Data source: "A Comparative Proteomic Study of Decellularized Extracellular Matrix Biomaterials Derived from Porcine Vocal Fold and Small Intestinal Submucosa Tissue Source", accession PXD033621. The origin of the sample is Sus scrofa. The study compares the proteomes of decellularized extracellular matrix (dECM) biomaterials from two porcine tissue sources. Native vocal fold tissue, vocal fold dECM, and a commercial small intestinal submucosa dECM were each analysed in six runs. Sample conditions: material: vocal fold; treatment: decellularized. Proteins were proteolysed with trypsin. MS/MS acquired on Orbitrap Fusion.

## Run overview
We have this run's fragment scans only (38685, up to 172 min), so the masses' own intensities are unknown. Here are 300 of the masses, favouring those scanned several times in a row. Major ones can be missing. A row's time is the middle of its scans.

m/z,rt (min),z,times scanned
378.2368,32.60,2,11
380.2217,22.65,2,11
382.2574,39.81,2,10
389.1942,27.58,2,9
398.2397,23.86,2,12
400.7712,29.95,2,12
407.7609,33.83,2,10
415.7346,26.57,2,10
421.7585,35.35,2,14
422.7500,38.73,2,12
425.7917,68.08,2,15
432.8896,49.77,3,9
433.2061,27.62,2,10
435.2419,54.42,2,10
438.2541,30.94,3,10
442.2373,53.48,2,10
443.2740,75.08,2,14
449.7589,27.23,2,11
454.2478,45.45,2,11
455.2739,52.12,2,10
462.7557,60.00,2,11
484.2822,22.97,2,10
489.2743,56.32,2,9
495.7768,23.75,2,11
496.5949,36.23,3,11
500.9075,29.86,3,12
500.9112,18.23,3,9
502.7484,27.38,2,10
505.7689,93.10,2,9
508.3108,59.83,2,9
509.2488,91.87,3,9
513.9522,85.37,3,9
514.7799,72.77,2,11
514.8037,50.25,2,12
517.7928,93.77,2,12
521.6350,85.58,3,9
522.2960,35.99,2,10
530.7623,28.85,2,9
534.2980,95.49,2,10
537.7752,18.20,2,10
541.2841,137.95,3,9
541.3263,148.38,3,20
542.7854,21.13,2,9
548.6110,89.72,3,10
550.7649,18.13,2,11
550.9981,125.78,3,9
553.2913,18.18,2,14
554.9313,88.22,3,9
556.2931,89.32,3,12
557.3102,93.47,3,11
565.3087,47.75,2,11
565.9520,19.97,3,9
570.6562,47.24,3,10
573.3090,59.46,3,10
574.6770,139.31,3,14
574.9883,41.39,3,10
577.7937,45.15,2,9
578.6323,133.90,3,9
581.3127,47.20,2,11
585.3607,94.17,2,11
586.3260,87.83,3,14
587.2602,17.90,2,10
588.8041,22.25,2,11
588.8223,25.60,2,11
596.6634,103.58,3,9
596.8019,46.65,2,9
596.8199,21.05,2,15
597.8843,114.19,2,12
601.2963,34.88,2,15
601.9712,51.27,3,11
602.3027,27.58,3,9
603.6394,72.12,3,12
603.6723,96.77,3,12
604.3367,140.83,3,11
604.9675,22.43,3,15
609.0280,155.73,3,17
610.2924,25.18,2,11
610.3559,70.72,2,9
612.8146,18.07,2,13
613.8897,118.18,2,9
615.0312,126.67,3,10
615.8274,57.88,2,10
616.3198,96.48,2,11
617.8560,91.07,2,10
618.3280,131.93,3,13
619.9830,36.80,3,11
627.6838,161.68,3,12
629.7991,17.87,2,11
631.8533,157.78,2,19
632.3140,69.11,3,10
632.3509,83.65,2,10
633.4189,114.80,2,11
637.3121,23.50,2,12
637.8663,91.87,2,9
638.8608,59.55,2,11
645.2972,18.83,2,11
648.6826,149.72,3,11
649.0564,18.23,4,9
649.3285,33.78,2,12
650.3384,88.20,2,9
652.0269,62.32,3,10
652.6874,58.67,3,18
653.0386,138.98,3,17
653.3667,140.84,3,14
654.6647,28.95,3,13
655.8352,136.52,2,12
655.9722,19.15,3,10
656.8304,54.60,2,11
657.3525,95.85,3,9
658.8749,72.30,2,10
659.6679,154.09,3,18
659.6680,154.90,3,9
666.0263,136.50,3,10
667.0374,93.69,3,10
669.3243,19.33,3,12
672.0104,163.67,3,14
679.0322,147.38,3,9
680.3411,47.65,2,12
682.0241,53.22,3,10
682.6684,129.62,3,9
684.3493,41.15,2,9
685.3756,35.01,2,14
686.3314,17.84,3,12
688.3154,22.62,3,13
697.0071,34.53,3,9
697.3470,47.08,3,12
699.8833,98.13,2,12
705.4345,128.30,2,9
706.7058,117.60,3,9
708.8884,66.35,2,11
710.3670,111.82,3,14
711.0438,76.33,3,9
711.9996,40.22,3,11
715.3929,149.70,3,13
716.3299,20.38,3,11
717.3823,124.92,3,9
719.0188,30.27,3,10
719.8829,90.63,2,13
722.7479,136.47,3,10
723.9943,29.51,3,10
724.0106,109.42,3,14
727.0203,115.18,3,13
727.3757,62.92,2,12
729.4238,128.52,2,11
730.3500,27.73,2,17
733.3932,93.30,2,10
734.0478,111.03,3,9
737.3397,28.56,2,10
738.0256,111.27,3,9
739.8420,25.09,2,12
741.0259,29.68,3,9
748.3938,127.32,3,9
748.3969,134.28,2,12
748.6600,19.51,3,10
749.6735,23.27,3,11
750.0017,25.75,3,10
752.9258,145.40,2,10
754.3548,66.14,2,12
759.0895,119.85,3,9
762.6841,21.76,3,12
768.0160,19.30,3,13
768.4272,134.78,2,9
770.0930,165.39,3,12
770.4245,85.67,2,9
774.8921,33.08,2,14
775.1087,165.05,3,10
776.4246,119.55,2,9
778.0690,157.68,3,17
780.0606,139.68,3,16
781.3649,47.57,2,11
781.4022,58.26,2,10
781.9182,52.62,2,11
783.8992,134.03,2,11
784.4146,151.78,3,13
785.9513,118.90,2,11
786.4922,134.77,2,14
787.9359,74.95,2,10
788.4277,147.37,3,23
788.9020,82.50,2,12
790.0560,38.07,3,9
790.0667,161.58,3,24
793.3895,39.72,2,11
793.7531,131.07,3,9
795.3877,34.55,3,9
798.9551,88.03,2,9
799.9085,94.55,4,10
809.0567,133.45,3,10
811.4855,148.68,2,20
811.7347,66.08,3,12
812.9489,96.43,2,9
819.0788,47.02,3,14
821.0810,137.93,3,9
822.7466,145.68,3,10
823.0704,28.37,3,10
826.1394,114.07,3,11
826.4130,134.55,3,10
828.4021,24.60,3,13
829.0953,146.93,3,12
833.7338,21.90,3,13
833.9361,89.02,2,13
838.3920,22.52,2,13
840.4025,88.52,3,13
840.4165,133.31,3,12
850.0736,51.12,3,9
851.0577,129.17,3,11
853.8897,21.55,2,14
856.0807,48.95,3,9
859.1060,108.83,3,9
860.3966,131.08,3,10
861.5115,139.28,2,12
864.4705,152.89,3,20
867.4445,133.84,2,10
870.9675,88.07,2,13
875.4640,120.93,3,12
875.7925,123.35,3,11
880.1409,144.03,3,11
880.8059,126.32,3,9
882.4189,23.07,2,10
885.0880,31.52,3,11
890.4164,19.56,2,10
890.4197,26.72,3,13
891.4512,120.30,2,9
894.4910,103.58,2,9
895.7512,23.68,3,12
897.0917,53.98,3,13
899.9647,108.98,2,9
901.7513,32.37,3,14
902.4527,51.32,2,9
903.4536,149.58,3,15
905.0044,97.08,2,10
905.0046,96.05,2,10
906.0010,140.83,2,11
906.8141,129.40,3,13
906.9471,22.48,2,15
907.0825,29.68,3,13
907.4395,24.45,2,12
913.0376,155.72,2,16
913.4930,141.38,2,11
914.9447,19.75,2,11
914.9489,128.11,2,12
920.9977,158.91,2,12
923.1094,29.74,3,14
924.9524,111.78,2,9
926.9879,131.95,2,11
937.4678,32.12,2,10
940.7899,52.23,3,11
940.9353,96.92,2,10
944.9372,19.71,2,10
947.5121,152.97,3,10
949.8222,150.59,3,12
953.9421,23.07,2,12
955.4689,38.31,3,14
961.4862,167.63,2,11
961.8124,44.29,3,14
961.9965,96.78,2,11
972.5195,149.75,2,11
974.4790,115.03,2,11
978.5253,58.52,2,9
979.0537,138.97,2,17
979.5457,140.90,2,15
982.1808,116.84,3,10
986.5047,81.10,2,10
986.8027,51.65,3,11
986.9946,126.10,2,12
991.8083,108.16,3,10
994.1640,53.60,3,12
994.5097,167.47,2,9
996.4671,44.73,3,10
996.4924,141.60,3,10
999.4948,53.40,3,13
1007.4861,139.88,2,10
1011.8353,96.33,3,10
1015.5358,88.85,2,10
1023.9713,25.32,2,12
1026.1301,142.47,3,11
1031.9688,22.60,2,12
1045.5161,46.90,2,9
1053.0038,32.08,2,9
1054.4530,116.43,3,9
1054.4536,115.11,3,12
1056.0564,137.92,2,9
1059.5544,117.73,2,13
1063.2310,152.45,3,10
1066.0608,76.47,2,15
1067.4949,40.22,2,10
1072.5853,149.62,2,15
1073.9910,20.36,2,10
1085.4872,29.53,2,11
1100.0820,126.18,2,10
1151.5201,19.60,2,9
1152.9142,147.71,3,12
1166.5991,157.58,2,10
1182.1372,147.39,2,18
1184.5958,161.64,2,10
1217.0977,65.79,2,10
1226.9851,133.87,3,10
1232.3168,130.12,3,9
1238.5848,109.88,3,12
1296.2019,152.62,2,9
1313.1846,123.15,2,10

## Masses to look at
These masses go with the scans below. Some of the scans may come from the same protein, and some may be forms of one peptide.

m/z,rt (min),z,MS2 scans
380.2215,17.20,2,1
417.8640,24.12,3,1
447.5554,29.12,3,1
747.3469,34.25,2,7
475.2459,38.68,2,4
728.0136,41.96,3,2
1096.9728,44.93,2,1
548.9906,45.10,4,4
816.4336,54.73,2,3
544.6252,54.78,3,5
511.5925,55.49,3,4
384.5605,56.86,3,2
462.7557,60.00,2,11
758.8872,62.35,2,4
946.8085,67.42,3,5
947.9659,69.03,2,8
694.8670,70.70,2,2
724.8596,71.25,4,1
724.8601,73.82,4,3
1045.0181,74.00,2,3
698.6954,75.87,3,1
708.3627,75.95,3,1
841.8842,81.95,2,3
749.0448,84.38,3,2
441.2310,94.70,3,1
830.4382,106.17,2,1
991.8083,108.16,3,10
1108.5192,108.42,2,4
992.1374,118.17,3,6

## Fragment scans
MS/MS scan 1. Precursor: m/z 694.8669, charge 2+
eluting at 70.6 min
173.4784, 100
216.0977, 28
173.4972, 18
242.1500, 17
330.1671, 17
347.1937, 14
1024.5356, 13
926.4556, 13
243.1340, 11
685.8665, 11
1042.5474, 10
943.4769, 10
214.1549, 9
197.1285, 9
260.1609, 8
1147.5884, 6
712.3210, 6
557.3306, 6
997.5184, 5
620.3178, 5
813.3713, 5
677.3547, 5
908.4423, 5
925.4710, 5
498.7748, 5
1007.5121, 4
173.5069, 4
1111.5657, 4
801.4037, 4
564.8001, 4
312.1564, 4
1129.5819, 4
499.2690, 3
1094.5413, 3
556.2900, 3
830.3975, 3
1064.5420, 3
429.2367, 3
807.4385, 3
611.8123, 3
Fragment ions: y2 (260.1609), y3 (347.1937), y10 (1147.5884), b2 (242.1500), b7 (830.3975), b8 (943.4769), b9 (1042.5474), b10 (1129.5819), y2-17 (243.1340), y3-17 (330.1671), y4-17 (429.2367), b6-17 (712.3210), b7-17 (813.3713), b8-18 (925.4710), b8-17 (926.4556), b9-18 (1024.5356), b10-18 (1111.5657), b10-18^2 (556.2900), b11-18^2 (620.3178), a2 (214.1549), prec-18^2 (685.8665), internal SQ (216.0977)
Call: QLDEKDTLVSQL
Assignment confidence: very likely

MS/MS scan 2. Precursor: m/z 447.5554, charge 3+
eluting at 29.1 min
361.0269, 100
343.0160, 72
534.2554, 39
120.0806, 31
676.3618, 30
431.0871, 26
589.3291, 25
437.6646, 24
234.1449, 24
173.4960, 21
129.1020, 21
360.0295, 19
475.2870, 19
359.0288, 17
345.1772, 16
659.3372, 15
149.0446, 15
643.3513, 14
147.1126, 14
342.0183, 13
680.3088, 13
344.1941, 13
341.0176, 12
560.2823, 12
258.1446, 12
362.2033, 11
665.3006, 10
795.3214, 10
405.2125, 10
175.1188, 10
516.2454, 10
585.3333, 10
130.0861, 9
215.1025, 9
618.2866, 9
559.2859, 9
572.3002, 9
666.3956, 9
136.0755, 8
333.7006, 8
Fragment ions: y1 (147.1126), y2 (234.1449), y3 (362.2033), y4 (475.2870), y5 (589.3291), y6 (676.3618), b2 (258.1446), b3 (405.2125), b4 (534.2554), b5 (665.3006), y1-18 (129.1020), y1-17 (130.0861), y3-18 (344.1941), y3-17 (345.1772), y5-17 (572.3002), y6-17 (659.3372), b4-18 (516.2454), immonium F (120.0806)
Call: KEFEMSNLQSK
Assignment confidence: near certain

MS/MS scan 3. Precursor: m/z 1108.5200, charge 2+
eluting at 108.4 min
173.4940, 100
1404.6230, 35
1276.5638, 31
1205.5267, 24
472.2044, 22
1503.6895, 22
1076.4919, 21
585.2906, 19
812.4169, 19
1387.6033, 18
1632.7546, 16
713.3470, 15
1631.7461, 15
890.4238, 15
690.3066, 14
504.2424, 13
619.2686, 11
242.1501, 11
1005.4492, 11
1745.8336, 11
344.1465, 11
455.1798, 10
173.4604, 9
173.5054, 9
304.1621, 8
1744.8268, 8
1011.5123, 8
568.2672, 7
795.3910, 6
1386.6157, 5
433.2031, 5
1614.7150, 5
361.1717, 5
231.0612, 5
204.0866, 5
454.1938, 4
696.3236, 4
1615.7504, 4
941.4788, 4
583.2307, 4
Fragment ions: y2 (304.1621), y3 (433.2031), y4 (504.2424), y5 (619.2686), y6 (690.3066), y8 (890.4238), y9 (1005.4492), y10 (1076.4919), y11 (1205.5267), y12 (1276.5638), y13 (1404.6230), y14 (1503.6895), y15 (1631.7461), y16 (1744.8268), b2 (231.0612), b3 (344.1465), b4 (472.2044), b5 (585.2906), b6 (713.3470), b7 (812.4169), b9 (1011.5123), y13-18 (1386.6157), y13-17 (1387.6033), y15-17 (1614.7150), b4-18 (454.1938), b4-17 (455.1798), b5-17 (568.2672), b6-17 (696.3236), b7-17 (795.3910), internal LQ (242.1501), y15+i (1632.7546), y16+i (1745.8336)
Call: N(+0.98)DLQLQVQAEADSLADAEER
Assignment confidence: likely

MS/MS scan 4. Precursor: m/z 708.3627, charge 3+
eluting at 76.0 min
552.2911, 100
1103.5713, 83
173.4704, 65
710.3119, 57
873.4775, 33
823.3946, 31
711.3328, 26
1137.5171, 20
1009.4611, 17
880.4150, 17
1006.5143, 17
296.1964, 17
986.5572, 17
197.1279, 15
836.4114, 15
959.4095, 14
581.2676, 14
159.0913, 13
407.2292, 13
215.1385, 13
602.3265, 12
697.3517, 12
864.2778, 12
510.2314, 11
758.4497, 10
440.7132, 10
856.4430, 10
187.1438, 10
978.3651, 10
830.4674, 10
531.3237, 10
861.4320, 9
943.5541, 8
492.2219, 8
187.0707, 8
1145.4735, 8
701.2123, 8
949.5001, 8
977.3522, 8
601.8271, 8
Fragment ions: y4 (531.3237), y6 (758.4497), y7 (873.4775), y8 (986.5572), b5 (510.2314), b6 (581.2676), b7 (710.3119), b8 (823.3946), b9 (880.4150), b9^2 (440.7132), b10 (1009.4611), b11 (1137.5171), y7-17 (856.4430), b5-18 (492.2219)
Call: HADSVAELGEQIDNLQR(+0.98)VK
Assignment confidence: very likely

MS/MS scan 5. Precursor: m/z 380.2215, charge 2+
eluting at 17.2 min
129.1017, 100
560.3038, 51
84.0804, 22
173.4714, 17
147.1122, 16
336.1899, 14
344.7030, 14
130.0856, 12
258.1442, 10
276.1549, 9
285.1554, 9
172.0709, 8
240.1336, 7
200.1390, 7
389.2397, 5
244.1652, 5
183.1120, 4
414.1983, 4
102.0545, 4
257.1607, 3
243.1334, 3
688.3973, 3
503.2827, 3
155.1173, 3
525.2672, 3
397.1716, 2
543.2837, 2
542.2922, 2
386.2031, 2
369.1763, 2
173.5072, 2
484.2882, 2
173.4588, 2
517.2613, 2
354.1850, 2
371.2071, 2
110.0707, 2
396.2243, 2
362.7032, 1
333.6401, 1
Fragment ions: y1 (147.1122), y2 (276.1549), y3 (389.2397), y4 (503.2827), y5 (560.3038), y6 (688.3973), y6^2 (344.7030), b2 (200.1390), b3 (257.1607), b4 (371.2071), b5 (484.2882), y1-18 (129.1017), y1-17 (130.0856), y2-18 (258.1442), y5-18 (542.2922), y6-17^2 (336.1899), b2-17 (183.1120), b3-17 (240.1336), internal GN (172.0709), internal LE (243.1334), internal GNL (285.1554), internal GNLE (414.1983), immonium K-17 (84.0804), immonium E (102.0545)
Call: AKGNLEK
Assignment confidence: near certain

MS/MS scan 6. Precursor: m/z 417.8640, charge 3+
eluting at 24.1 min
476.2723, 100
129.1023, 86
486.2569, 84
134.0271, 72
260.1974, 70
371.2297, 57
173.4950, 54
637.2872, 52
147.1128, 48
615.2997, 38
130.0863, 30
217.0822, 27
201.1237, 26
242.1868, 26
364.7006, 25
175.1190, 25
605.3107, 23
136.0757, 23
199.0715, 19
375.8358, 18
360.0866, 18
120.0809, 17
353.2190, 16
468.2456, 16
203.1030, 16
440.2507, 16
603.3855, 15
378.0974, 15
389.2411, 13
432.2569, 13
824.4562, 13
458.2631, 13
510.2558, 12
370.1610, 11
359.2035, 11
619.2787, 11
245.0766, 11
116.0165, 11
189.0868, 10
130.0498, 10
Fragment ions: y1 (147.1128), y2 (260.1974), y3 (389.2411), y4 (476.2723), y5 (637.2872), b2 (242.1868), b3 (371.2297), b4 (486.2569), b5 (615.2997), y1-18 (129.1023), y1-17 (130.0863), y4-18 (458.2631), y5-18 (619.2787), b3-18 (353.2190), b4-18 (468.2456), internal SE-28 (189.0868), internal SE-18 (199.0715), internal SE (217.0822), internal ED (245.0766), internal EC(+58.01)S-18 (360.0866), internal EC(+58.01)S (378.0974)
Call: KLEDEC(+58.01)SELK
Assignment confidence: near certain

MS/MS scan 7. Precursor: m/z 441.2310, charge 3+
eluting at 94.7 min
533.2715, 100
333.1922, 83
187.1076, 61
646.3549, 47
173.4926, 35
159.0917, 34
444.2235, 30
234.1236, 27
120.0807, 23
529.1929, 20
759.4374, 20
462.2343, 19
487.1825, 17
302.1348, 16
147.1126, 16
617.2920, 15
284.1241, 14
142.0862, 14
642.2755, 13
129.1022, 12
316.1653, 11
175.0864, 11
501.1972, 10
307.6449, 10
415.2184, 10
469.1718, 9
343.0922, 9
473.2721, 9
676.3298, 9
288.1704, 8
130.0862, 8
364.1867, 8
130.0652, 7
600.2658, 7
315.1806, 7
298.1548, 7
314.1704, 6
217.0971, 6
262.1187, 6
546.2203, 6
Fragment ions: y1 (147.1126), y2 (333.1922), y3 (462.2343), y4 (533.2715), y5 (646.3549), y6 (759.4374), y7^2 (473.2721), b2 (262.1187), b5 (676.3298), y1-18 (129.1022), y1-17 (130.0862), y2-18 (315.1806), y2-17 (316.1653), y3-18 (444.2235), b4-17 (546.2203), a2 (234.1236), internal DK(+58.01) (302.1348), internal LAE (314.1704), internal DK(+58.01)I (415.2184), immonium F (120.0807), immonium W (159.0917)
Call: NFDK(+58.01)ILAEWK
Assignment confidence: likely

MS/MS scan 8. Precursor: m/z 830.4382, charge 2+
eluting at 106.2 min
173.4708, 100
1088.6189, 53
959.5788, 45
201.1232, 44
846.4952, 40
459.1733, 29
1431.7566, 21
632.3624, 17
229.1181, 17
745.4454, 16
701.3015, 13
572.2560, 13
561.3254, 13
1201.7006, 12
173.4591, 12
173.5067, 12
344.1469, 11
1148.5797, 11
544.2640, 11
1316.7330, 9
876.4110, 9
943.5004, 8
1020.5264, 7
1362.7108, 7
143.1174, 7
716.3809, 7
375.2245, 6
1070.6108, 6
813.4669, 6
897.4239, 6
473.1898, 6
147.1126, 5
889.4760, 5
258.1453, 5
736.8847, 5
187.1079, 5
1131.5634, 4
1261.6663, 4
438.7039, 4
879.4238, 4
Fragment ions: y1 (147.1126), y3 (375.2245), y4 (561.3254), y5 (632.3624), y6 (745.4454), y7 (846.4952), y8 (959.5788), y9 (1088.6189), y10 (1201.7006), y11 (1316.7330), y12 (1431.7566), y12^2 (716.3809), b2 (229.1181), b3 (344.1469), b4 (459.1733), b5 (572.2560), b6 (701.3015), y2-18 (258.1453), y9-18 (1070.6108), b8-18 (897.4239), a2 (201.1232), a5 (544.2640), internal DDLE (473.1898)
Call: DIDDLELTLAK(+58.01)VEK
Assignment confidence: likely

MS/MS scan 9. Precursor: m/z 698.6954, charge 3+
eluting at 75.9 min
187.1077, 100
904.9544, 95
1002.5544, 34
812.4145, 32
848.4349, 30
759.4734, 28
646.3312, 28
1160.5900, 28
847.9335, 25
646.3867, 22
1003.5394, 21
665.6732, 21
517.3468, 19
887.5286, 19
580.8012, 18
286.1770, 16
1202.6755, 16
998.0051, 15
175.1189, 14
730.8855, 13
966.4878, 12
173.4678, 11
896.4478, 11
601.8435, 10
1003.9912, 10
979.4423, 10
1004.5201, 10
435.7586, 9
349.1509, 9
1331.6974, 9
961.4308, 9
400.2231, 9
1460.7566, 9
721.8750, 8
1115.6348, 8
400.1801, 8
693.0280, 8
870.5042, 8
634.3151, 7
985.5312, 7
Fragment ions: y1 (175.1189), y4 (517.3468), y5 (646.3867), y6 (759.4734), y7 (887.5286), y8 (1002.5544), y9 (1115.6348), y10 (1202.6755), y10^2 (601.8435), y11 (1331.6974), y12 (1460.7566), y12^2 (730.8855), y13^2 (812.4145), y14^2 (847.9335), y15^2 (904.9544), y16^2 (998.0051), y16^3 (665.6732), b2 (286.1770), b3 (400.2231), b5 (634.3151), b8 (979.4423), b15^2 (896.4478), y7-17 (870.5042), y7-17^2 (435.7586), y8-17 (985.5312), y12-18^2 (721.8750), b8-18 (961.4308), prec-17^3 (693.0280), internal NAY (349.1509), y14^2+i (848.4349)
Call: VK(+58.01)NAYEESLDQLETLKR
Assignment confidence: likely

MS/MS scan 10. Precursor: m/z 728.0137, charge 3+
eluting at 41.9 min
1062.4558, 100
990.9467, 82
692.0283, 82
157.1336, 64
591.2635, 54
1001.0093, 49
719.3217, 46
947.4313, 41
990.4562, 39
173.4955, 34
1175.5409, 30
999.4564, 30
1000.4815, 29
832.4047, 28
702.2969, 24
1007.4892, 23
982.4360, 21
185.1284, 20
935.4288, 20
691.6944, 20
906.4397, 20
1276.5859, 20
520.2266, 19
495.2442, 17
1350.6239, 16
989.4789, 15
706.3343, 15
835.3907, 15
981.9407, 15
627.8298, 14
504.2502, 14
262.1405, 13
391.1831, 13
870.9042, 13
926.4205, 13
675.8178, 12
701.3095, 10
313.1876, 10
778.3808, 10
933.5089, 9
Fragment ions: y2 (262.1405), y3 (391.1831), y4 (520.2266), y5 (591.2635), y6 (719.3217), y7 (832.4047), y8 (947.4313), y9 (1062.4558), y10 (1175.5409), y11 (1276.5859), y14^2 (835.3907), y15^2 (870.9042), y16^2 (935.4288), y17^2 (999.4564), b2 (185.1284), b3 (313.1876), b7 (778.3808), b8 (906.4397), b9 (1007.4892), b9^2 (504.2502), b12 (1350.6239), b12^2 (675.8178), y6-18 (701.3095), y6-17 (702.2969), y16-18^2 (926.4205), y17-17^2 (990.9467), b9-18 (989.4789), b9-17 (990.4562), b9-18^2 (495.2442), a2 (157.1336)
Call: ALQEAHQQTLDDLQAEEDK
Assignment confidence: near certain

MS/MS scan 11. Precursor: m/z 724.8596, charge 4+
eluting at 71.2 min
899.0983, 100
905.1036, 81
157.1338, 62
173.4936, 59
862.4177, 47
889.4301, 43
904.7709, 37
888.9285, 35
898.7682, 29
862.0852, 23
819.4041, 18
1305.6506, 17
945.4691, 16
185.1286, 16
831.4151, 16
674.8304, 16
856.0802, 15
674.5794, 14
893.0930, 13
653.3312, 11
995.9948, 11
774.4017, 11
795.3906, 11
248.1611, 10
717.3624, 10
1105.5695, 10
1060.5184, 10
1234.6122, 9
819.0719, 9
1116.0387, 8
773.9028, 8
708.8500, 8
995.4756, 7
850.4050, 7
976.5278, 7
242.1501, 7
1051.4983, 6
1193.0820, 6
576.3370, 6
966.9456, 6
Compared with scan 10, this peptide measures about 714.39 Da heavier. Recurring here: scan 10's b2. Shifted by that mass: scan 10's y2 to 976.5278 (y8 here), y3 to 1105.5695 (y9 here), y4 to 1234.6122 (y10 here), y5 to 1305.6506 (y11 here).
Fragment ions: y2 (248.1611), y5 (576.3370), y8 (976.5278), y9 (1105.5695), y10 (1234.6122), y11 (1305.6506), y11^2 (653.3312), y12^2 (717.3624), y13^2 (773.9028), y14^2 (831.4151), y15^2 (888.9285), y16^2 (945.4691), y17^2 (995.9948), y20^3 (795.3906), y21^3 (819.0719), y22^3 (862.0852), y23^3 (904.7709), b2 (185.1286), y12-17^2 (708.8500), a2 (157.1338), internal LQ (242.1501), y13^2+i (774.4017), y21^3+i (819.4041), y22^3+i (862.4177), y15^2+i (889.4301), y23^3+i (905.1036)
Call: ALQEAHQQTLDDLQAEEDK(+58.01)VNTLTK
Assignment confidence: likely

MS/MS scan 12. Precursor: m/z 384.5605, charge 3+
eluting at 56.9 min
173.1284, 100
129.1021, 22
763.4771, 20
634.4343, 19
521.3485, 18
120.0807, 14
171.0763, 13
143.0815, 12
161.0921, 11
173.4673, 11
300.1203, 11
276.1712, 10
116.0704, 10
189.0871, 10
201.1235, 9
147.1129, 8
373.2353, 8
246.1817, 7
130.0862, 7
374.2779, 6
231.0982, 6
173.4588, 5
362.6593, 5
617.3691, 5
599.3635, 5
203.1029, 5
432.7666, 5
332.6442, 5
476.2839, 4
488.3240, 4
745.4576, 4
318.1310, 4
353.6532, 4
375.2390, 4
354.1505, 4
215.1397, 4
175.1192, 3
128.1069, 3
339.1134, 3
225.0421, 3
Fragment ions: y1 (147.1129), y2 (246.1817), y3 (374.2779), y4 (521.3485), y5 (634.4343), y6 (763.4771), y7^2 (432.7666), y8^2 (476.2839), b2 (201.1235), y1-18 (129.1021), y1-17 (130.0862), y6-18 (745.4576), y6-18^2 (373.2353), a2 (173.1284), internal ST-28 (161.0921), internal ST-18 (171.0763), internal ST (189.0871), internal TE-28 (203.1029), internal TE (231.0982), internal FK (276.1712), internal STE-18 (300.1203), internal STE (318.1310), internal FKV (375.2390), internal LFKV (488.3240), immonium F (120.0807)
Call: SLSTELFKVK
Assignment confidence: near certain

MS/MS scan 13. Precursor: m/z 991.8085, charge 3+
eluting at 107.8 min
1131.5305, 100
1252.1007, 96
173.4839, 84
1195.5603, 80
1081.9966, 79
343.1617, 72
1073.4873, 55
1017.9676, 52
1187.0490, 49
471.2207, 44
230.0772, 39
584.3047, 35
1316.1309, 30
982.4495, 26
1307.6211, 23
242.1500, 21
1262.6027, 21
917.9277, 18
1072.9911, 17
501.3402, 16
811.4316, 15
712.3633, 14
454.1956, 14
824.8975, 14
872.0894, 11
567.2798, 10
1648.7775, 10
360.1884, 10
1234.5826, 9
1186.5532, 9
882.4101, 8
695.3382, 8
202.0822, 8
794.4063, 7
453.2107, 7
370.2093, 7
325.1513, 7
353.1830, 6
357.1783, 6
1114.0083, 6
Fragment ions: y4 (501.3402), y10 (1262.6027), y14 (1648.7775), y14^2 (824.8975), y15^2 (882.4101), y16^2 (917.9277), y17^2 (982.4495), y18^2 (1017.9676), y19^2 (1081.9966), y20^2 (1131.5305), y21^2 (1195.5603), y22^2 (1252.1007), y23^2 (1316.1309), b2 (230.0772), b3 (343.1617), b4 (471.2207), b5 (584.3047), b6 (712.3633), b7 (811.4316), y19-18^2 (1072.9911), y19-17^2 (1073.4873), y21-18^2 (1186.5532), y21-17^2 (1187.0490), b3-18 (325.1513), b4-18 (453.2107), b4-17 (454.1956), b5-17 (567.2798), b6-17 (695.3382), b7-17 (794.4063), b12-18 (1307.6211), a2 (202.0822), internal LQ (242.1500), internal DLQ (357.1783), internal QLQ (370.2093)
Call: NDLQLQVQAEADSLADAEERC(+58.01)DQLIK
Assignment confidence: near certain

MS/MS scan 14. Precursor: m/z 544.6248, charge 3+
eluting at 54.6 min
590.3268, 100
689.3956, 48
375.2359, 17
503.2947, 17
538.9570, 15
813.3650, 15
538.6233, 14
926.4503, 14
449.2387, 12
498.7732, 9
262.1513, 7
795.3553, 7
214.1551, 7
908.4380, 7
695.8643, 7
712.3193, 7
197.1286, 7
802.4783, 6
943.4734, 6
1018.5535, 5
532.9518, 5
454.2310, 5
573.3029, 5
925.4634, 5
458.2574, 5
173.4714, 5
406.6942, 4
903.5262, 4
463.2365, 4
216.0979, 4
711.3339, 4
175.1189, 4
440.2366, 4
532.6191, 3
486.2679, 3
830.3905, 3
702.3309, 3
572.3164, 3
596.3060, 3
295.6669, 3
Compared with scan 1, this peptide measures about 243.13 Da heavier. The peaks in common include scan 1's b7 and b8. Moved by the same mass: scan 1's y2 to 503.2947 (y4 here), y3 to 590.3268 (y5 here).
Fragment ions: y1 (175.1189), y2 (262.1513), y3 (375.2359), y4 (503.2947), y5 (590.3268), y5^2 (295.6669), y6 (689.3956), y7 (802.4783), y8 (903.5262), y9 (1018.5535), y12^2 (695.8643), b7 (830.3905), b8 (943.4734), y4-17 (486.2679), y5-18 (572.3164), y5-17 (573.3029), b5-18 (596.3060), b6-18 (711.3339), b6-17 (712.3193), b7-17 (813.3650), b7-18^2 (406.6942), b8-18 (925.4634), b8-17 (926.4503), b8-18^2 (463.2365), a2 (214.1551), prec-18^3 (538.6233), internal SQ (216.0979), prec-18^3+i (538.9570)
Call: QLDEKDTLVSQLSR
Assignment confidence: near certain

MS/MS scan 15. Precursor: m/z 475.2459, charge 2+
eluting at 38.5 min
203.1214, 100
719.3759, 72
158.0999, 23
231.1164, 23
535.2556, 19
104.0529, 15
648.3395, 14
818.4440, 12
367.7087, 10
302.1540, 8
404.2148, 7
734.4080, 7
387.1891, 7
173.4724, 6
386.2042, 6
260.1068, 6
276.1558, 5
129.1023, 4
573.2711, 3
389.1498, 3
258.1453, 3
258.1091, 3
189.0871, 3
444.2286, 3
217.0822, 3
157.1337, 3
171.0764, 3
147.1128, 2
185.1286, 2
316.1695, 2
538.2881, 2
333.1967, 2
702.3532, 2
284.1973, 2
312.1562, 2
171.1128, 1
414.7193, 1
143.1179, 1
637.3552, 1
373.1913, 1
Fragment ions: y1 (147.1128), y2 (276.1558), y3 (404.2148), y4 (535.2556), y5 (648.3395), y6 (719.3759), y7 (818.4440), b2 (231.1164), b3 (302.1540), y1-18 (129.1023), y2-18 (258.1453), y3-18 (386.2042), y3-17 (387.1891), y6-17 (702.3532), a2 (203.1214), internal VA-28 (143.1179), internal AL-28 (157.1337), internal VA (171.1128), internal AL (185.1286), internal QE (258.1091), internal MQ (260.1068), internal VAL (284.1973), internal ALM (316.1695), internal LMQ (373.1913), internal MQE (389.1498), internal ALMQ (444.2286), immonium M (104.0529)
Call: MVALMQEK
Assignment confidence: near certain

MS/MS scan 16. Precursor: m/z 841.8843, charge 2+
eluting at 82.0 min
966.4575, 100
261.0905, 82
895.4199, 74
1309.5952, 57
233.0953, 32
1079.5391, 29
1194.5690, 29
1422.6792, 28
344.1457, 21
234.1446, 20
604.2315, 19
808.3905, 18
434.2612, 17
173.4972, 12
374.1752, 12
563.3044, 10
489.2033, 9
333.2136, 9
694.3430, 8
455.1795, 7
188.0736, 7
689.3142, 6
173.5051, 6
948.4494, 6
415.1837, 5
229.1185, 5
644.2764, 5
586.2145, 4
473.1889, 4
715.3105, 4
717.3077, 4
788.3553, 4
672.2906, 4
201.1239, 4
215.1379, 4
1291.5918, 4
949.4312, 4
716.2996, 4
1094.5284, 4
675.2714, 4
Fragment ions: y2 (234.1446), y3 (333.2136), y4 (434.2612), y5 (563.3044), y6 (694.3430), y7 (808.3905), y8 (895.4199), y9 (966.4575), y10 (1079.5391), y11 (1194.5690), y12 (1309.5952), y13 (1422.6792), b2 (261.0905), b3 (374.1752), b4 (489.2033), b5 (604.2315), b6 (717.3077), b7 (788.3553), y9-18 (948.4494), y9-17 (949.4312), y12-18 (1291.5918), b5-18 (586.2145), a2 (233.0953), a6 (689.3142), internal TV (201.1239), internal ID (229.1185), internal IDD (344.1457), internal DDLA (415.1837), internal EIDD (473.1889)
Call: MEIDDLASNMETVSK
Assignment confidence: near certain

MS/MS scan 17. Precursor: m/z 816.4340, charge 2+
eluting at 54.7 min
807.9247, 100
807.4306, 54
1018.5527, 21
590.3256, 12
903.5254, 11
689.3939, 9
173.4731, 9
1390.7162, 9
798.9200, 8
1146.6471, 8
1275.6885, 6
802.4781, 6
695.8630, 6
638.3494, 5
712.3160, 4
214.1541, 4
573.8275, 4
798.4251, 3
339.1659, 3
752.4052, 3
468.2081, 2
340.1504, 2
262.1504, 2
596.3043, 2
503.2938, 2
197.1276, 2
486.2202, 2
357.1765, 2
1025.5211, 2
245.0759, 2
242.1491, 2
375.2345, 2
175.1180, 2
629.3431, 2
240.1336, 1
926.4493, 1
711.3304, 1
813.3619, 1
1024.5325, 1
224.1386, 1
The same neutral mass as scan 14, at another charge and at about the same time. Shared peaks include that scan's y3, y4, y5, y6, y7, y8, y9 and y12^2.
Fragment ions: y1 (175.1180), y2 (262.1504), y3 (375.2345), y4 (503.2938), y5 (590.3256), y6 (689.3939), y7 (802.4781), y8 (903.5254), y9 (1018.5527), y10 (1146.6471), y10^2 (573.8275), y11 (1275.6885), y11^2 (638.3494), y12 (1390.7162), y12^2 (695.8630), y13^2 (752.4052), b2 (242.1491), b3 (357.1765), b4 (486.2202), y11-18^2 (629.3431), b2-18 (224.1386), b3-18 (339.1659), b3-17 (340.1504), b4-18 (468.2081), b5-18 (596.3043), b6-18 (711.3304), b6-17 (712.3160), b7-17 (813.3619), b8-17 (926.4493), b9-18 (1024.5325), b9-17 (1025.5211), a2 (214.1541), prec-18^2 (807.4306), prec-17^2 (807.9247), internal DE (245.0759)
Call: QLDEKDTLVSQLSR
Assignment confidence: near certain

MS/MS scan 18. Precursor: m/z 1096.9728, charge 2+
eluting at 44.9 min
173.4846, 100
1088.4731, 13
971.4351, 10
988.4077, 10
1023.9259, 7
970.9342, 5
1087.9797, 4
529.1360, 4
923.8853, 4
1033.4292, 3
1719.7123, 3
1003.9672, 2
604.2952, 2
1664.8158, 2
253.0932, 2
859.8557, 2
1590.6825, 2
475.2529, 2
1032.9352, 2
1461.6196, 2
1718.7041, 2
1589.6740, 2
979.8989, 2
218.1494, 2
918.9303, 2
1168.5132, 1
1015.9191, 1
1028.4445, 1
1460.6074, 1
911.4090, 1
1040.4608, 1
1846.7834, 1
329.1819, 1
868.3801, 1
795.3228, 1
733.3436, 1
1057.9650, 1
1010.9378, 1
Fragment ions: y2 (218.1494), y4 (475.2529), y5 (604.2952), y6 (733.3436), y13 (1664.8158), y15^2 (970.9342), y16^2 (1028.4445), b2 (253.0932), b4 (529.1360), b7 (911.4090), b8 (1040.4608), b9 (1168.5132), b11 (1460.6074), b12 (1589.6740), b12^2 (795.3228), b13 (1718.7041), b13^2 (859.8557), b14 (1846.7834), b14^2 (923.8853), b15^2 (988.4077), b16^2 (1023.9259), y3-18 (329.1819), b15-17^2 (979.8989), prec-18^2 (1087.9797), prec-17^2 (1088.4731), y15^2+i (971.4351), b11+i (1461.6196), b12+i (1590.6825), b13+i (1719.7123)
Call: HDC(+58.01)DLLREQYEEEQEAK
Assignment confidence: near certain

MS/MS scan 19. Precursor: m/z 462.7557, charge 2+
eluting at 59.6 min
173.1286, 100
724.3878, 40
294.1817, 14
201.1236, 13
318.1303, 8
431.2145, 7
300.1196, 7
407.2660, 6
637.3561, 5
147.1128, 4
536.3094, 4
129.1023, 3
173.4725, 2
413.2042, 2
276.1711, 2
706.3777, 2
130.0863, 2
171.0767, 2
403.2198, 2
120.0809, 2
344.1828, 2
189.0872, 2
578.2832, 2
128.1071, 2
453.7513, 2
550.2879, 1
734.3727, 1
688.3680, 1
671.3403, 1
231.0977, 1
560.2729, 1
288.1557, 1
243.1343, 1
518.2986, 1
Fragment ions: y1 (147.1128), y2 (294.1817), y3 (407.2660), y4 (536.3094), y5 (637.3561), y6 (724.3878), b2 (201.1236), b3 (288.1557), y1-18 (129.1023), y1-17 (130.0863), y2-18 (276.1711), y4-18 (518.2986), y6-18 (706.3777), a2 (173.1286), prec-18^2 (453.7513), internal ST-18 (171.0767), internal ST (189.0872), internal TE (231.0977), internal EL (243.1343), internal STE-18 (300.1196), internal STE (318.1303), internal TEL (344.1828), internal LSTE (431.2145), immonium F (120.0809)
Call: SLSTELFK
Assignment confidence: toss-up
Alternative assignments: SLSTEIFK, toss-up

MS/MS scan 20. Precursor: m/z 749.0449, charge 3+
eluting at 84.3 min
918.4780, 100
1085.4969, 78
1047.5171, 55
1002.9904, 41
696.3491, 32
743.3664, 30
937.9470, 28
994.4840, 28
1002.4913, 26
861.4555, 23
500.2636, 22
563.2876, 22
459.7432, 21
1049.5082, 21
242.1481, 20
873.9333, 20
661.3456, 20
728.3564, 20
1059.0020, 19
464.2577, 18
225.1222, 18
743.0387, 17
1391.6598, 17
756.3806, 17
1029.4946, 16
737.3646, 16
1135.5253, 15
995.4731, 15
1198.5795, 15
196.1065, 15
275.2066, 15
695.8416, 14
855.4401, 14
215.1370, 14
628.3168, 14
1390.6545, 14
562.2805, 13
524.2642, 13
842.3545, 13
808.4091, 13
Fragment ions: y2 (275.2066), y5 (661.3456), y7 (861.4555), y8 (918.4780), y8^2 (459.7432), y9 (1047.5171), y9^2 (524.2642), y12 (1390.6545), y16^2 (937.9470), y17^2 (994.4840), b4 (500.2636), b5 (628.3168), b6 (756.3806), b7 (855.4401), b9 (1085.4969), b10 (1198.5795), prec-18^3 (743.0387), prec-17^3 (743.3664), y12+i (1391.6598)
Call: (+27.99)-TKLEQQVDDLEGSLEQEKK
Assignment confidence: likely
Alternative assignments: T(+27.99)KLEQQVDDLEGSLEQEKK, long shot

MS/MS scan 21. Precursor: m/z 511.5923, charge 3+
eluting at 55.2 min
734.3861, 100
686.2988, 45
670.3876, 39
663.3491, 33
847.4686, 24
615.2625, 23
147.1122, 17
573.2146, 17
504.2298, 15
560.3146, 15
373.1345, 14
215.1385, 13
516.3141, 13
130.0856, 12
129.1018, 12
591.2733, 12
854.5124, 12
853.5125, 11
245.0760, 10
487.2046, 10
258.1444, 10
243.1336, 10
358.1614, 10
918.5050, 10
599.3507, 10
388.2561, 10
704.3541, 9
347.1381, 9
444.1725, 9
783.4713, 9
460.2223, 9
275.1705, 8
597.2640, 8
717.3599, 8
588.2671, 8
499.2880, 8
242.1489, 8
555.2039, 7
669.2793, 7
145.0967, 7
Fragment ions: y1 (147.1122), y2 (275.1705), y3 (388.2561), y4 (516.3141), y5 (663.3491), y6 (734.3861), y7 (847.4686), y8 (918.5050), b2 (243.1336), b3 (358.1614), b4 (487.2046), b5 (615.2625), b6 (686.2988), y1-18 (129.1018), y1-17 (130.0856), y2-17 (258.1444), y4-17 (499.2880), y5-64 (599.3507), y6-64 (670.3876), y6-17 (717.3599), y7-64 (783.4713), y8-64 (854.5124), b6-17 (669.2793), a2 (215.1385), internal QL (242.1489), internal ED (245.0760), internal AM(+15.99)Q (347.1381), internal DEQ (373.1345), internal DEQA (444.1725), internal LAM(+15.99)Q (460.2223)
Call: IEDEQALAM(+15.99)QLQK
Assignment confidence: near certain

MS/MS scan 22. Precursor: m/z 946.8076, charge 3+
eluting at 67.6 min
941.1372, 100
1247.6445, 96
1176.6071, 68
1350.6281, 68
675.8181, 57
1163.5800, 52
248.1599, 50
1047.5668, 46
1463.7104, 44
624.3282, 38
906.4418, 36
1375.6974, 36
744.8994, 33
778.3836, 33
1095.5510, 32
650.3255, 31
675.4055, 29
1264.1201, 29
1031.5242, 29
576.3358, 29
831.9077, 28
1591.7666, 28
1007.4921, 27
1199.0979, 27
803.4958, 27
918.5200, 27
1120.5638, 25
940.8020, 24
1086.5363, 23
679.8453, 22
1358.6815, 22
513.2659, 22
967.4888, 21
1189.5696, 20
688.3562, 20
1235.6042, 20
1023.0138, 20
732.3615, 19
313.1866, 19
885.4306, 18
Relative to scan 10, the neutral mass is about 656.38 Da heavier. Shared peaks include scan 10's b3, b7, b8, b9, b12 and b12^2. Moved by the same mass: that scan's y2 to 918.5200 (y8 here), y3 to 1047.5668 (y9 here), y4 to 1176.6071 (y10 here), y5 to 1247.6445 (y11 here), y6 to 1375.6974 (y12 here).
Fragment ions: y2 (248.1599), y5 (576.3358), y6 (675.4055), y7 (803.4958), y8 (918.5200), y9 (1047.5668), y10 (1176.6071), y11 (1247.6445), y11^2 (624.3282), y12 (1375.6974), y12^2 (688.3562), y13^2 (744.8994), y20^2 (1163.5800), y21^2 (1199.0979), y23^3 (885.4306), b3 (313.1866), b5 (513.2659), b6 (650.3255), b7 (778.3836), b8 (906.4418), b9 (1007.4921), b10 (1120.5638), b11 (1235.6042), b12 (1350.6281), b12^2 (675.8181), b13 (1463.7104), b13^2 (732.3615), b14 (1591.7666), b15^2 (831.9077), y12-17 (1358.6815), y12-17^2 (679.8453), y19-17^2 (1086.5363), prec-18^3 (940.8020), prec-17^3 (941.1372)
Call: ALQEAHQQTLDDLQAEEDKVNTLTK
Assignment confidence: near certain

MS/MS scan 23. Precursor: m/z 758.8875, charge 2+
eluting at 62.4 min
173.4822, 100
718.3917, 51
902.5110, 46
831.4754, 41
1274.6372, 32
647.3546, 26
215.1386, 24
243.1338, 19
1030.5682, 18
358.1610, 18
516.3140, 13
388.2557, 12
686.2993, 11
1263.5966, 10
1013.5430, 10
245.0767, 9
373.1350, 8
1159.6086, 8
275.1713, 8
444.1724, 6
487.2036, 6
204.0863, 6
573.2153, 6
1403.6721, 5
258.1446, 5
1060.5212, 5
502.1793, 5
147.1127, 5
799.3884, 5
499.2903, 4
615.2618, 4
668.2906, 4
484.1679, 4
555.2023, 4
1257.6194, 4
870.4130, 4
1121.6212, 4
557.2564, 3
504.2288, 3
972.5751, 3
Compared with scan 21, the neutral mass is about 15.99 Da lighter. Shared peaks include that scan's b3, b4, b5, b6, y1, y2, y3 and y4. Moved by the same mass: scan 21's y5 to 647.3546, y6 to 718.3917, y7 to 831.4754, y8 to 902.5110.
Fragment ions: y1 (147.1127), y2 (275.1713), y3 (388.2557), y4 (516.3140), y5 (647.3546), y6 (718.3917), y7 (831.4754), y8 (902.5110), y9 (1030.5682), y10 (1159.6086), y11 (1274.6372), y12 (1403.6721), b2 (243.1338), b3 (358.1610), b4 (487.2036), b5 (615.2618), b6 (686.2993), b7 (799.3884), b8 (870.4130), y2-17 (258.1446), y4-17 (499.2903), y9-17 (1013.5430), y11-17 (1257.6194), b6-18 (668.2906), a2 (215.1386), internal ED (245.0767), internal DEQ (373.1350), internal DEQA (444.1724), internal EDEQ (502.1793)
Call: IEDEQALAMQLQK
Assignment confidence: near certain

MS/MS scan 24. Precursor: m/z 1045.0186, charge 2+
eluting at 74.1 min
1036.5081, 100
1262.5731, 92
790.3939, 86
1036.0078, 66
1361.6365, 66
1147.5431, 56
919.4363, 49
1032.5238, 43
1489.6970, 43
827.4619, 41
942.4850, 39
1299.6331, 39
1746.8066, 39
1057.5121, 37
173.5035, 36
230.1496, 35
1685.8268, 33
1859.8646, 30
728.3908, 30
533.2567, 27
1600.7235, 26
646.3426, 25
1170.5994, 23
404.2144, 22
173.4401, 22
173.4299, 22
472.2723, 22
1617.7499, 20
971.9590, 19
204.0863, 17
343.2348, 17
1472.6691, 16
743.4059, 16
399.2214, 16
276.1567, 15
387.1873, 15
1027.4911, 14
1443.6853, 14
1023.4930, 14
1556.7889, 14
Fragment ions: y2 (276.1567), y3 (404.2144), y4 (533.2567), y5 (646.3426), y7 (790.3939), y8 (919.4363), y9 (1032.5238), y10 (1147.5431), y11 (1262.5731), y12 (1361.6365), y13 (1489.6970), y14 (1617.7499), y15 (1746.8066), y16 (1859.8646), b2 (230.1496), b3 (343.2348), b4 (472.2723), b6 (728.3908), b7 (827.4619), b8 (942.4850), b9 (1057.5121), b10 (1170.5994), b11 (1299.6331), b13 (1443.6853), b14 (1556.7889), b15 (1685.8268), b17^2 (971.9590), y3-17 (387.1873), y13-17 (1472.6691), y14-17 (1600.7235), prec-18^2 (1036.0078), prec-17^2 (1036.5081)
Call: TKLEQQVDDLEGSLEQEK
Assignment confidence: near certain

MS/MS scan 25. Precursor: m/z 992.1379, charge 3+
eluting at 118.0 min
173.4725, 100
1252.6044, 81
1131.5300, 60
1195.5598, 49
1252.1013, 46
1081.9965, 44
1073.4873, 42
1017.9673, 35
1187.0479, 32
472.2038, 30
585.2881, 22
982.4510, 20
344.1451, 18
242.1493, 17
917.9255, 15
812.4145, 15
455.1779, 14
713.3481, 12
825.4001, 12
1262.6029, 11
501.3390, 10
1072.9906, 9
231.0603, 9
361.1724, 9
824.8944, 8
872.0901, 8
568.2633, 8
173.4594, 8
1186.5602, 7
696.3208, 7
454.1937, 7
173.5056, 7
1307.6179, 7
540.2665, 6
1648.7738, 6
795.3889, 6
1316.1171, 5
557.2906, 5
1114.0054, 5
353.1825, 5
Relative to scan 13, the neutral mass is about 0.99 Da heavier. The peaks in common include that scan's y14^2, y16^2, y17^2, y18^2, y19^2, y20^2, y21^2 and y22^2. Shifted by that mass: scan 13's b2 to 231.0603, b3 to 344.1451, b4 to 472.2038, b5 to 585.2881, b6 to 713.3481.
Fragment ions: y4 (501.3390), y10 (1262.6029), y14 (1648.7738), y14^2 (824.8944), y16^2 (917.9255), y17^2 (982.4510), y18^2 (1017.9673), y19^2 (1081.9965), y20^2 (1131.5300), y21^2 (1195.5598), y22^2 (1252.1013), b2 (231.0603), b3 (344.1451), b4 (472.2038), b5 (585.2881), b6 (713.3481), b7 (812.4145), y19-18^2 (1072.9906), y19-17^2 (1073.4873), y21-18^2 (1186.5602), y21-17^2 (1187.0479), y23-17^2 (1307.6179), b4-18 (454.1937), b4-17 (455.1779), b5-17 (568.2633), b6-17 (696.3208), b7-17 (795.3889), a5 (557.2906), internal LQ (242.1493), y14^2+i (825.4001), y22^2+i (1252.6044)
Call: N(+0.98)DLQLQVQAEADSLADAEERC(+58.01)DQLIK
Assignment confidence: very likely

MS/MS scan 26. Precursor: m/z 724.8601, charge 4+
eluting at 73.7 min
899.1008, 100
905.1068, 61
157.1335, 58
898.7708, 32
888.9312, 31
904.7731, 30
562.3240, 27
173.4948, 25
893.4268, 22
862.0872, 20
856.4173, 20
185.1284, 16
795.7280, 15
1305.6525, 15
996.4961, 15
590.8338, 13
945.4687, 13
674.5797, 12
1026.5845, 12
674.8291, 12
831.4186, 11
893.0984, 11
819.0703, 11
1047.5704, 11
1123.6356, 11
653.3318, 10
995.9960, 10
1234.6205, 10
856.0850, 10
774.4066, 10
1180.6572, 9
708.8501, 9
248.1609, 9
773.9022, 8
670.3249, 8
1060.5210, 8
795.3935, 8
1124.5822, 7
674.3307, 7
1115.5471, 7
Fragment ions: y2 (248.1609), y10 (1234.6205), y11 (1305.6525), y11^2 (653.3318), y13^2 (773.9022), y14^2 (831.4186), y15^2 (888.9312), y16^2 (945.4687), y17^2 (995.9960), y20^3 (795.3935), y21^3 (819.0703), y22^3 (862.0872), y23^3 (904.7731), b2 (185.1284), y12-17^2 (708.8501), y19-17^2 (1115.5471), a2 (157.1335), y13^2+i (774.4066), y20^3+i (795.7280), y23^3+i (905.1068), y17^2+i (996.4961)
Call: ALQEAHQQTLDDLQAEEDK(+58.01)VNTLTK
Assignment confidence: toss-up

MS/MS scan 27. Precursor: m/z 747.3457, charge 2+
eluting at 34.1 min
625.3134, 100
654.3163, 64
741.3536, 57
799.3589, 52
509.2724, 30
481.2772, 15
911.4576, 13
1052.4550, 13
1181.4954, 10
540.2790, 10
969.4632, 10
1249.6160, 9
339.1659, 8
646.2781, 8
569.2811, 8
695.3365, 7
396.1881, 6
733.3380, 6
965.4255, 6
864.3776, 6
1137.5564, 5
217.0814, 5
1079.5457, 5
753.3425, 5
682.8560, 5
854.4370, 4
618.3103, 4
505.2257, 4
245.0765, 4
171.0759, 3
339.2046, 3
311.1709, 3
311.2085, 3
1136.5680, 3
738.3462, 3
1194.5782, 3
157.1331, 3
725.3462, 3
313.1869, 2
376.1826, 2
Fragment ions: y3 (376.1826), y4 (505.2257), y5 (618.3103), y6 (733.3380), y7 (864.3776), y8 (965.4255), y9 (1052.4550), y10 (1181.4954), b3 (313.1869), y11-18^2 (646.2781), a2 (157.1331)
Call: LAQESTMDIENDK
Assignment confidence: very likely

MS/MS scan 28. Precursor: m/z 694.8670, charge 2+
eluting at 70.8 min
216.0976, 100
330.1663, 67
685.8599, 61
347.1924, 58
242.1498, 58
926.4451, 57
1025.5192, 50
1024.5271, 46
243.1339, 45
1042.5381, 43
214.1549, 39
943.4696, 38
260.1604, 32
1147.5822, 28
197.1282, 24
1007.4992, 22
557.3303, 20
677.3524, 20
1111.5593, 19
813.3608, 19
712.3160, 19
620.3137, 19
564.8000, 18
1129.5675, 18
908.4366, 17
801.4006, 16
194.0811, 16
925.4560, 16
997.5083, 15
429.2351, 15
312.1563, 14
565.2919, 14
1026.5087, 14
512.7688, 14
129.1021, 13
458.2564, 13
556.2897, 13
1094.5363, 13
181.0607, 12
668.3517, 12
Same precursor as scan 1 and at about the same time. Recurring here: scan 1's b2, b8, b9, b10, y2, y3 and y10.
Fragment ions: y2 (260.1604), y3 (347.1924), y10 (1147.5822), b2 (242.1498), b8 (943.4696), b9 (1042.5381), b10 (1129.5675), b10^2 (565.2919), y2-17 (243.1339), y3-17 (330.1663), y4-17 (429.2351), b6-17 (712.3160), b7-17 (813.3608), b8-18 (925.4560), b8-17 (926.4451), b9-18 (1024.5271), b9-17 (1025.5192), b9-18^2 (512.7688), b10-18 (1111.5593), b10-18^2 (556.2897), b11-18^2 (620.3137), a2 (214.1549), prec-18^2 (685.8599), internal SQ (216.0976)
Call: QLDEKDTLVSQL
Assignment confidence: very likely

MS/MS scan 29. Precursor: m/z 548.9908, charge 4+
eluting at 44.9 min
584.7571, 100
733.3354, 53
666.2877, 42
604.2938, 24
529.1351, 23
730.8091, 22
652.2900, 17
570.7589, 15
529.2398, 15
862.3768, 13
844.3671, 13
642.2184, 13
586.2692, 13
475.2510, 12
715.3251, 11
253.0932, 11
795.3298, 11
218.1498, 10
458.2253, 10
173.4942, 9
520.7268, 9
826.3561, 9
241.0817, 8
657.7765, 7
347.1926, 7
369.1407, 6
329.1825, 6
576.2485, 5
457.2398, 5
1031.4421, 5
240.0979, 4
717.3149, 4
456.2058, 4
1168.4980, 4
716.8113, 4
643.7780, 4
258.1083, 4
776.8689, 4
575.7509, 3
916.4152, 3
The same neutral mass as scan 18, at another charge and at about the same time. Shared peaks include scan 18's b2, b4, b9, b12^2, y2, y4, y5 and y6.
Fragment ions: y2 (218.1498), y3 (347.1926), y4 (475.2510), y5 (604.2938), y6 (733.3354), y7 (862.3768), b2 (253.0932), b4 (529.1351), b5 (642.2184), b7^2 (456.2058), b8^2 (520.7268), b9 (1168.4980), b9^2 (584.7571), b10^2 (666.2877), b11^2 (730.8091), b12^2 (795.3298), y3-18 (329.1825), y4-18 (457.2398), y4-17 (458.2253), y6-18 (715.3251), y7-18 (844.3671), b9-18^2 (575.7509), b9-17^2 (576.2485), b10-17^2 (657.7765), internal EQ-18 (240.0979), internal EQ (258.1083)
Call: HDC(+58.01)DLLREQYEEEQEAK
Assignment confidence: near certain

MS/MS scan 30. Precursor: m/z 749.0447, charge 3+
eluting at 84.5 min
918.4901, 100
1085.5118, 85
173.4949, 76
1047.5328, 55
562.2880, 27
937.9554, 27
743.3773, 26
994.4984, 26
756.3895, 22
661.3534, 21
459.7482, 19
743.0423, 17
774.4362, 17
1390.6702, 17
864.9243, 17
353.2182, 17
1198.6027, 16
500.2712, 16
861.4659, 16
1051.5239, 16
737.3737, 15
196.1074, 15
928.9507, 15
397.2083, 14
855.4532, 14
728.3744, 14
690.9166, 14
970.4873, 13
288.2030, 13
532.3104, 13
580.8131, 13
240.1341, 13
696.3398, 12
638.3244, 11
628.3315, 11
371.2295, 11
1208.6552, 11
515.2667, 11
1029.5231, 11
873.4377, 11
Fragment ions: y4 (532.3104), y5 (661.3534), y6 (774.4362), y7 (861.4659), y8 (918.4901), y8^2 (459.7482), y9 (1047.5328), y10^2 (580.8131), y11^2 (638.3244), y12 (1390.6702), y15^2 (873.4377), y16^2 (937.9554), y17^2 (994.4984), b3 (371.2295), b4 (500.2712), b5 (628.3315), b6 (756.3895), b7 (855.4532), b8 (970.4873), b9 (1085.5118), b10 (1198.6027), y9-18 (1029.5231), y9-18^2 (515.2667), y15-17^2 (864.9243), y16-18^2 (928.9507), b2-18 (240.1341), b3-18 (353.2182), prec-18^3 (743.0423), prec-17^3 (743.3773)
Call: (+27.99)-TKLEQQVDDLEGSLEQEKK
Assignment confidence: very likely

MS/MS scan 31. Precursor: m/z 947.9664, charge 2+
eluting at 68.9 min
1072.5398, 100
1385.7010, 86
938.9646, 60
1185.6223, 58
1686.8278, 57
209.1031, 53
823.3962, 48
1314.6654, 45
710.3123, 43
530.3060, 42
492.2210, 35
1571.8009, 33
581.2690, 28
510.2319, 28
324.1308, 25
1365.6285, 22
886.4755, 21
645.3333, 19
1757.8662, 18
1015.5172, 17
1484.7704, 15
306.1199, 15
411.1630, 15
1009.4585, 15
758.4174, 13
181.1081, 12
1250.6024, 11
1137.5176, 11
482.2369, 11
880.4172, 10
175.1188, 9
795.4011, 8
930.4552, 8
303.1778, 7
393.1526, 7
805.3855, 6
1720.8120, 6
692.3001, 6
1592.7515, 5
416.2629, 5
Against scan 4, this peptide measures about 228.15 Da lighter. Recurring here: scan 4's b5, b6, b7, b8, b9, b10 and b11. Moved by the same mass: scan 4's y4 to 303.1778 (y2 here), y6 to 530.3060 (y4 here), y7 to 645.3333 (y5 here), y8 to 758.4174 (y6 here).
Fragment ions: y1 (175.1188), y2 (303.1778), y3 (416.2629), y4 (530.3060), y5 (645.3333), y6 (758.4174), y7 (886.4755), y8 (1015.5172), y9 (1072.5398), y10 (1185.6223), y11 (1314.6654), y12 (1385.7010), y13 (1484.7704), y14 (1571.8009), y15 (1686.8278), y16 (1757.8662), b2 (209.1031), b3 (324.1308), b4 (411.1630), b5 (510.2319), b6 (581.2690), b7 (710.3123), b8 (823.3962), b9 (880.4172), b10 (1009.4585), b11 (1137.5176), b12 (1250.6024), b13 (1365.6285), b15 (1592.7515), b16 (1720.8120), b3-18 (306.1199), b4-18 (393.1526), b5-18 (492.2210), b7-18 (692.3001), b8-18 (805.3855), a2 (181.1081), a5 (482.2369), a8 (795.4011), prec-18^2 (938.9646)
Call: HADSVAELGEQIDNLQR
Assignment confidence: near certain

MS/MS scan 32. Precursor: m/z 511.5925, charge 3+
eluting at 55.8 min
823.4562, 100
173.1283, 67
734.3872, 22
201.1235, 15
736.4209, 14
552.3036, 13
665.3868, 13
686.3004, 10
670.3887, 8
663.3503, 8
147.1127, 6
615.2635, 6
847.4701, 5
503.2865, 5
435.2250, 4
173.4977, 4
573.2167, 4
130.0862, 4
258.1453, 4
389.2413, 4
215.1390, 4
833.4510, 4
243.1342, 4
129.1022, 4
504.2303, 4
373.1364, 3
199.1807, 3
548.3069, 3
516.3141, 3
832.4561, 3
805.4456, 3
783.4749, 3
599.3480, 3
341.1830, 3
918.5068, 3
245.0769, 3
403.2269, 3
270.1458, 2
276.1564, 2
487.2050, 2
The same precursor as scan 21. Shared peaks include that scan's b5, b6, y1, y4, y5, y6, y7 and y8.
Fragment ions: y1 (147.1127), y4 (516.3141), y5 (663.3503), y6 (734.3872), y7 (847.4701), y8 (918.5068), b2 (243.1342), b4 (487.2050), b5 (615.2635), b6 (686.3004), y1-18 (129.1022), y1-17 (130.0862), y2-17 (258.1453), y5-64 (599.3480), y6-64 (670.3887), y7-64 (783.4749), a2 (215.1390), internal DEQ (373.1364)
Call: IEDEQALAM(+15.99)QLQK
Assignment confidence: near certain

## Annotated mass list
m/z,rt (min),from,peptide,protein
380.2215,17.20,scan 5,AKGNLEK,MYH1 (or a close relative)
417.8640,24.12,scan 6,KLEDEC(+58.01)SELK,MYH1 (or a close relative)
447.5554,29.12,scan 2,KEFEMSNLQSK,MYH1 (or a close relative)
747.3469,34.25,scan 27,LAQESTMDIENDK,MYH1 (or a close relative)
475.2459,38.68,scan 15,MVALMQEK,MYH1 (or a close relative)
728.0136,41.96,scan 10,ALQEAHQQTLDDLQAEEDK,MYH1 (or a close relative)
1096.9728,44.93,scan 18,HDC(+58.01)DLLREQYEEEQEAK,MYH1 (or a close relative)
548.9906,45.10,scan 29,HDC(+58.01)DLLREQYEEEQEAK,MYH1 (or a close relative)
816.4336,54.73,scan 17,QLDEKDTLVSQLSR,MYH1
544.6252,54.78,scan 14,QLDEKDTLVSQLSR,MYH1
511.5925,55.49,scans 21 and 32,IEDEQALAM(+15.99)QLQK,MYH1 (or a close relative)
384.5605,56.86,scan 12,SLSTELFKVK,MYH1 (or a close relative)
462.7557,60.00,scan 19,SLSTELFK (I or L uncertain),MYH1 (or a close relative)
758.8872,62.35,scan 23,IEDEQALAMQLQK,MYH1 (or a close relative)
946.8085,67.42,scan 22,ALQEAHQQTLDDLQAEEDKVNTLTK,MYH1 (or a close relative)
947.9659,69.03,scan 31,HADSVAELGEQIDNLQR,MYH1 (or a close relative)
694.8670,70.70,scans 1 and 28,QLDEKDTLVSQL,MYH1
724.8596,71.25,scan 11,ALQEAHQQTLDDLQAEEDK(+58.01)VNTLTK (uncertain),"MYH1 (or a close relative), if the peptide is right"
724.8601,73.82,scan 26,ALQEAHQQTLDDLQAEEDK(+58.01)VNTLTK (only a guess),"MYH1 (or a close relative), if the peptide is right"
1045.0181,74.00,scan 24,TKLEQQVDDLEGSLEQEK,MYH1 (or a close relative)
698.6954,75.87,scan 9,VK(+58.01)NAYEESLDQLETLKR (uncertain),"MYH1 (or a close relative), if the peptide is right"
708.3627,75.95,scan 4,HADSVAELGEQIDNLQR(+0.98)VK,MYH1 (or a close relative)
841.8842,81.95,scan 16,MEIDDLASNMETVSK,MYH1 (or a close relative)
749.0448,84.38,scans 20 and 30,(+27.99)-TKLEQQVDDLEGSLEQEKK,MYH1 (or a close relative)
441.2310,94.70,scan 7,NFDK(+58.01)ILAEWK (uncertain),"MYH1 (or a close relative), if the peptide is right"
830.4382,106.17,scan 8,DIDDLELTLAK(+58.01)VEK (uncertain),"MYH1 (or a close relative), if the peptide is right"
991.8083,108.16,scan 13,NDLQLQVQAEADSLADAEERC(+58.01)DQLIK,MYH1
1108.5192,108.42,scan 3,N(+0.98)DLQLQVQAEADSLADAEER (uncertain),"MYH1, if the peptide is right"
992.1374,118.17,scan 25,N(+0.98)DLQLQVQAEADSLADAEERC(+58.01)DQLIK,MYH1

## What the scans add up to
- Scans 1, 2, 4, 5, 6, 10, 12, 13, 14, 15, 16, 17, 18, 19, 20, 21, 22, 23, 24, 25, 27, 28, 29, 30, 31 and 32: 19 peptides of Myosin-1 (MYH1, Q9TV61). These scans cover residues 881-914, 946-955, 1002-1026, 1029-1047, 1065-1077, 1087-1110, 1200-1218, 1230-1251, 1294-1307, 1342-1358 and 1480-1489 of its 1939 residues. 16 of the peptides could also come from a close relative. Scans 3, 7, 8, 9, 11 and 26 may belong here too.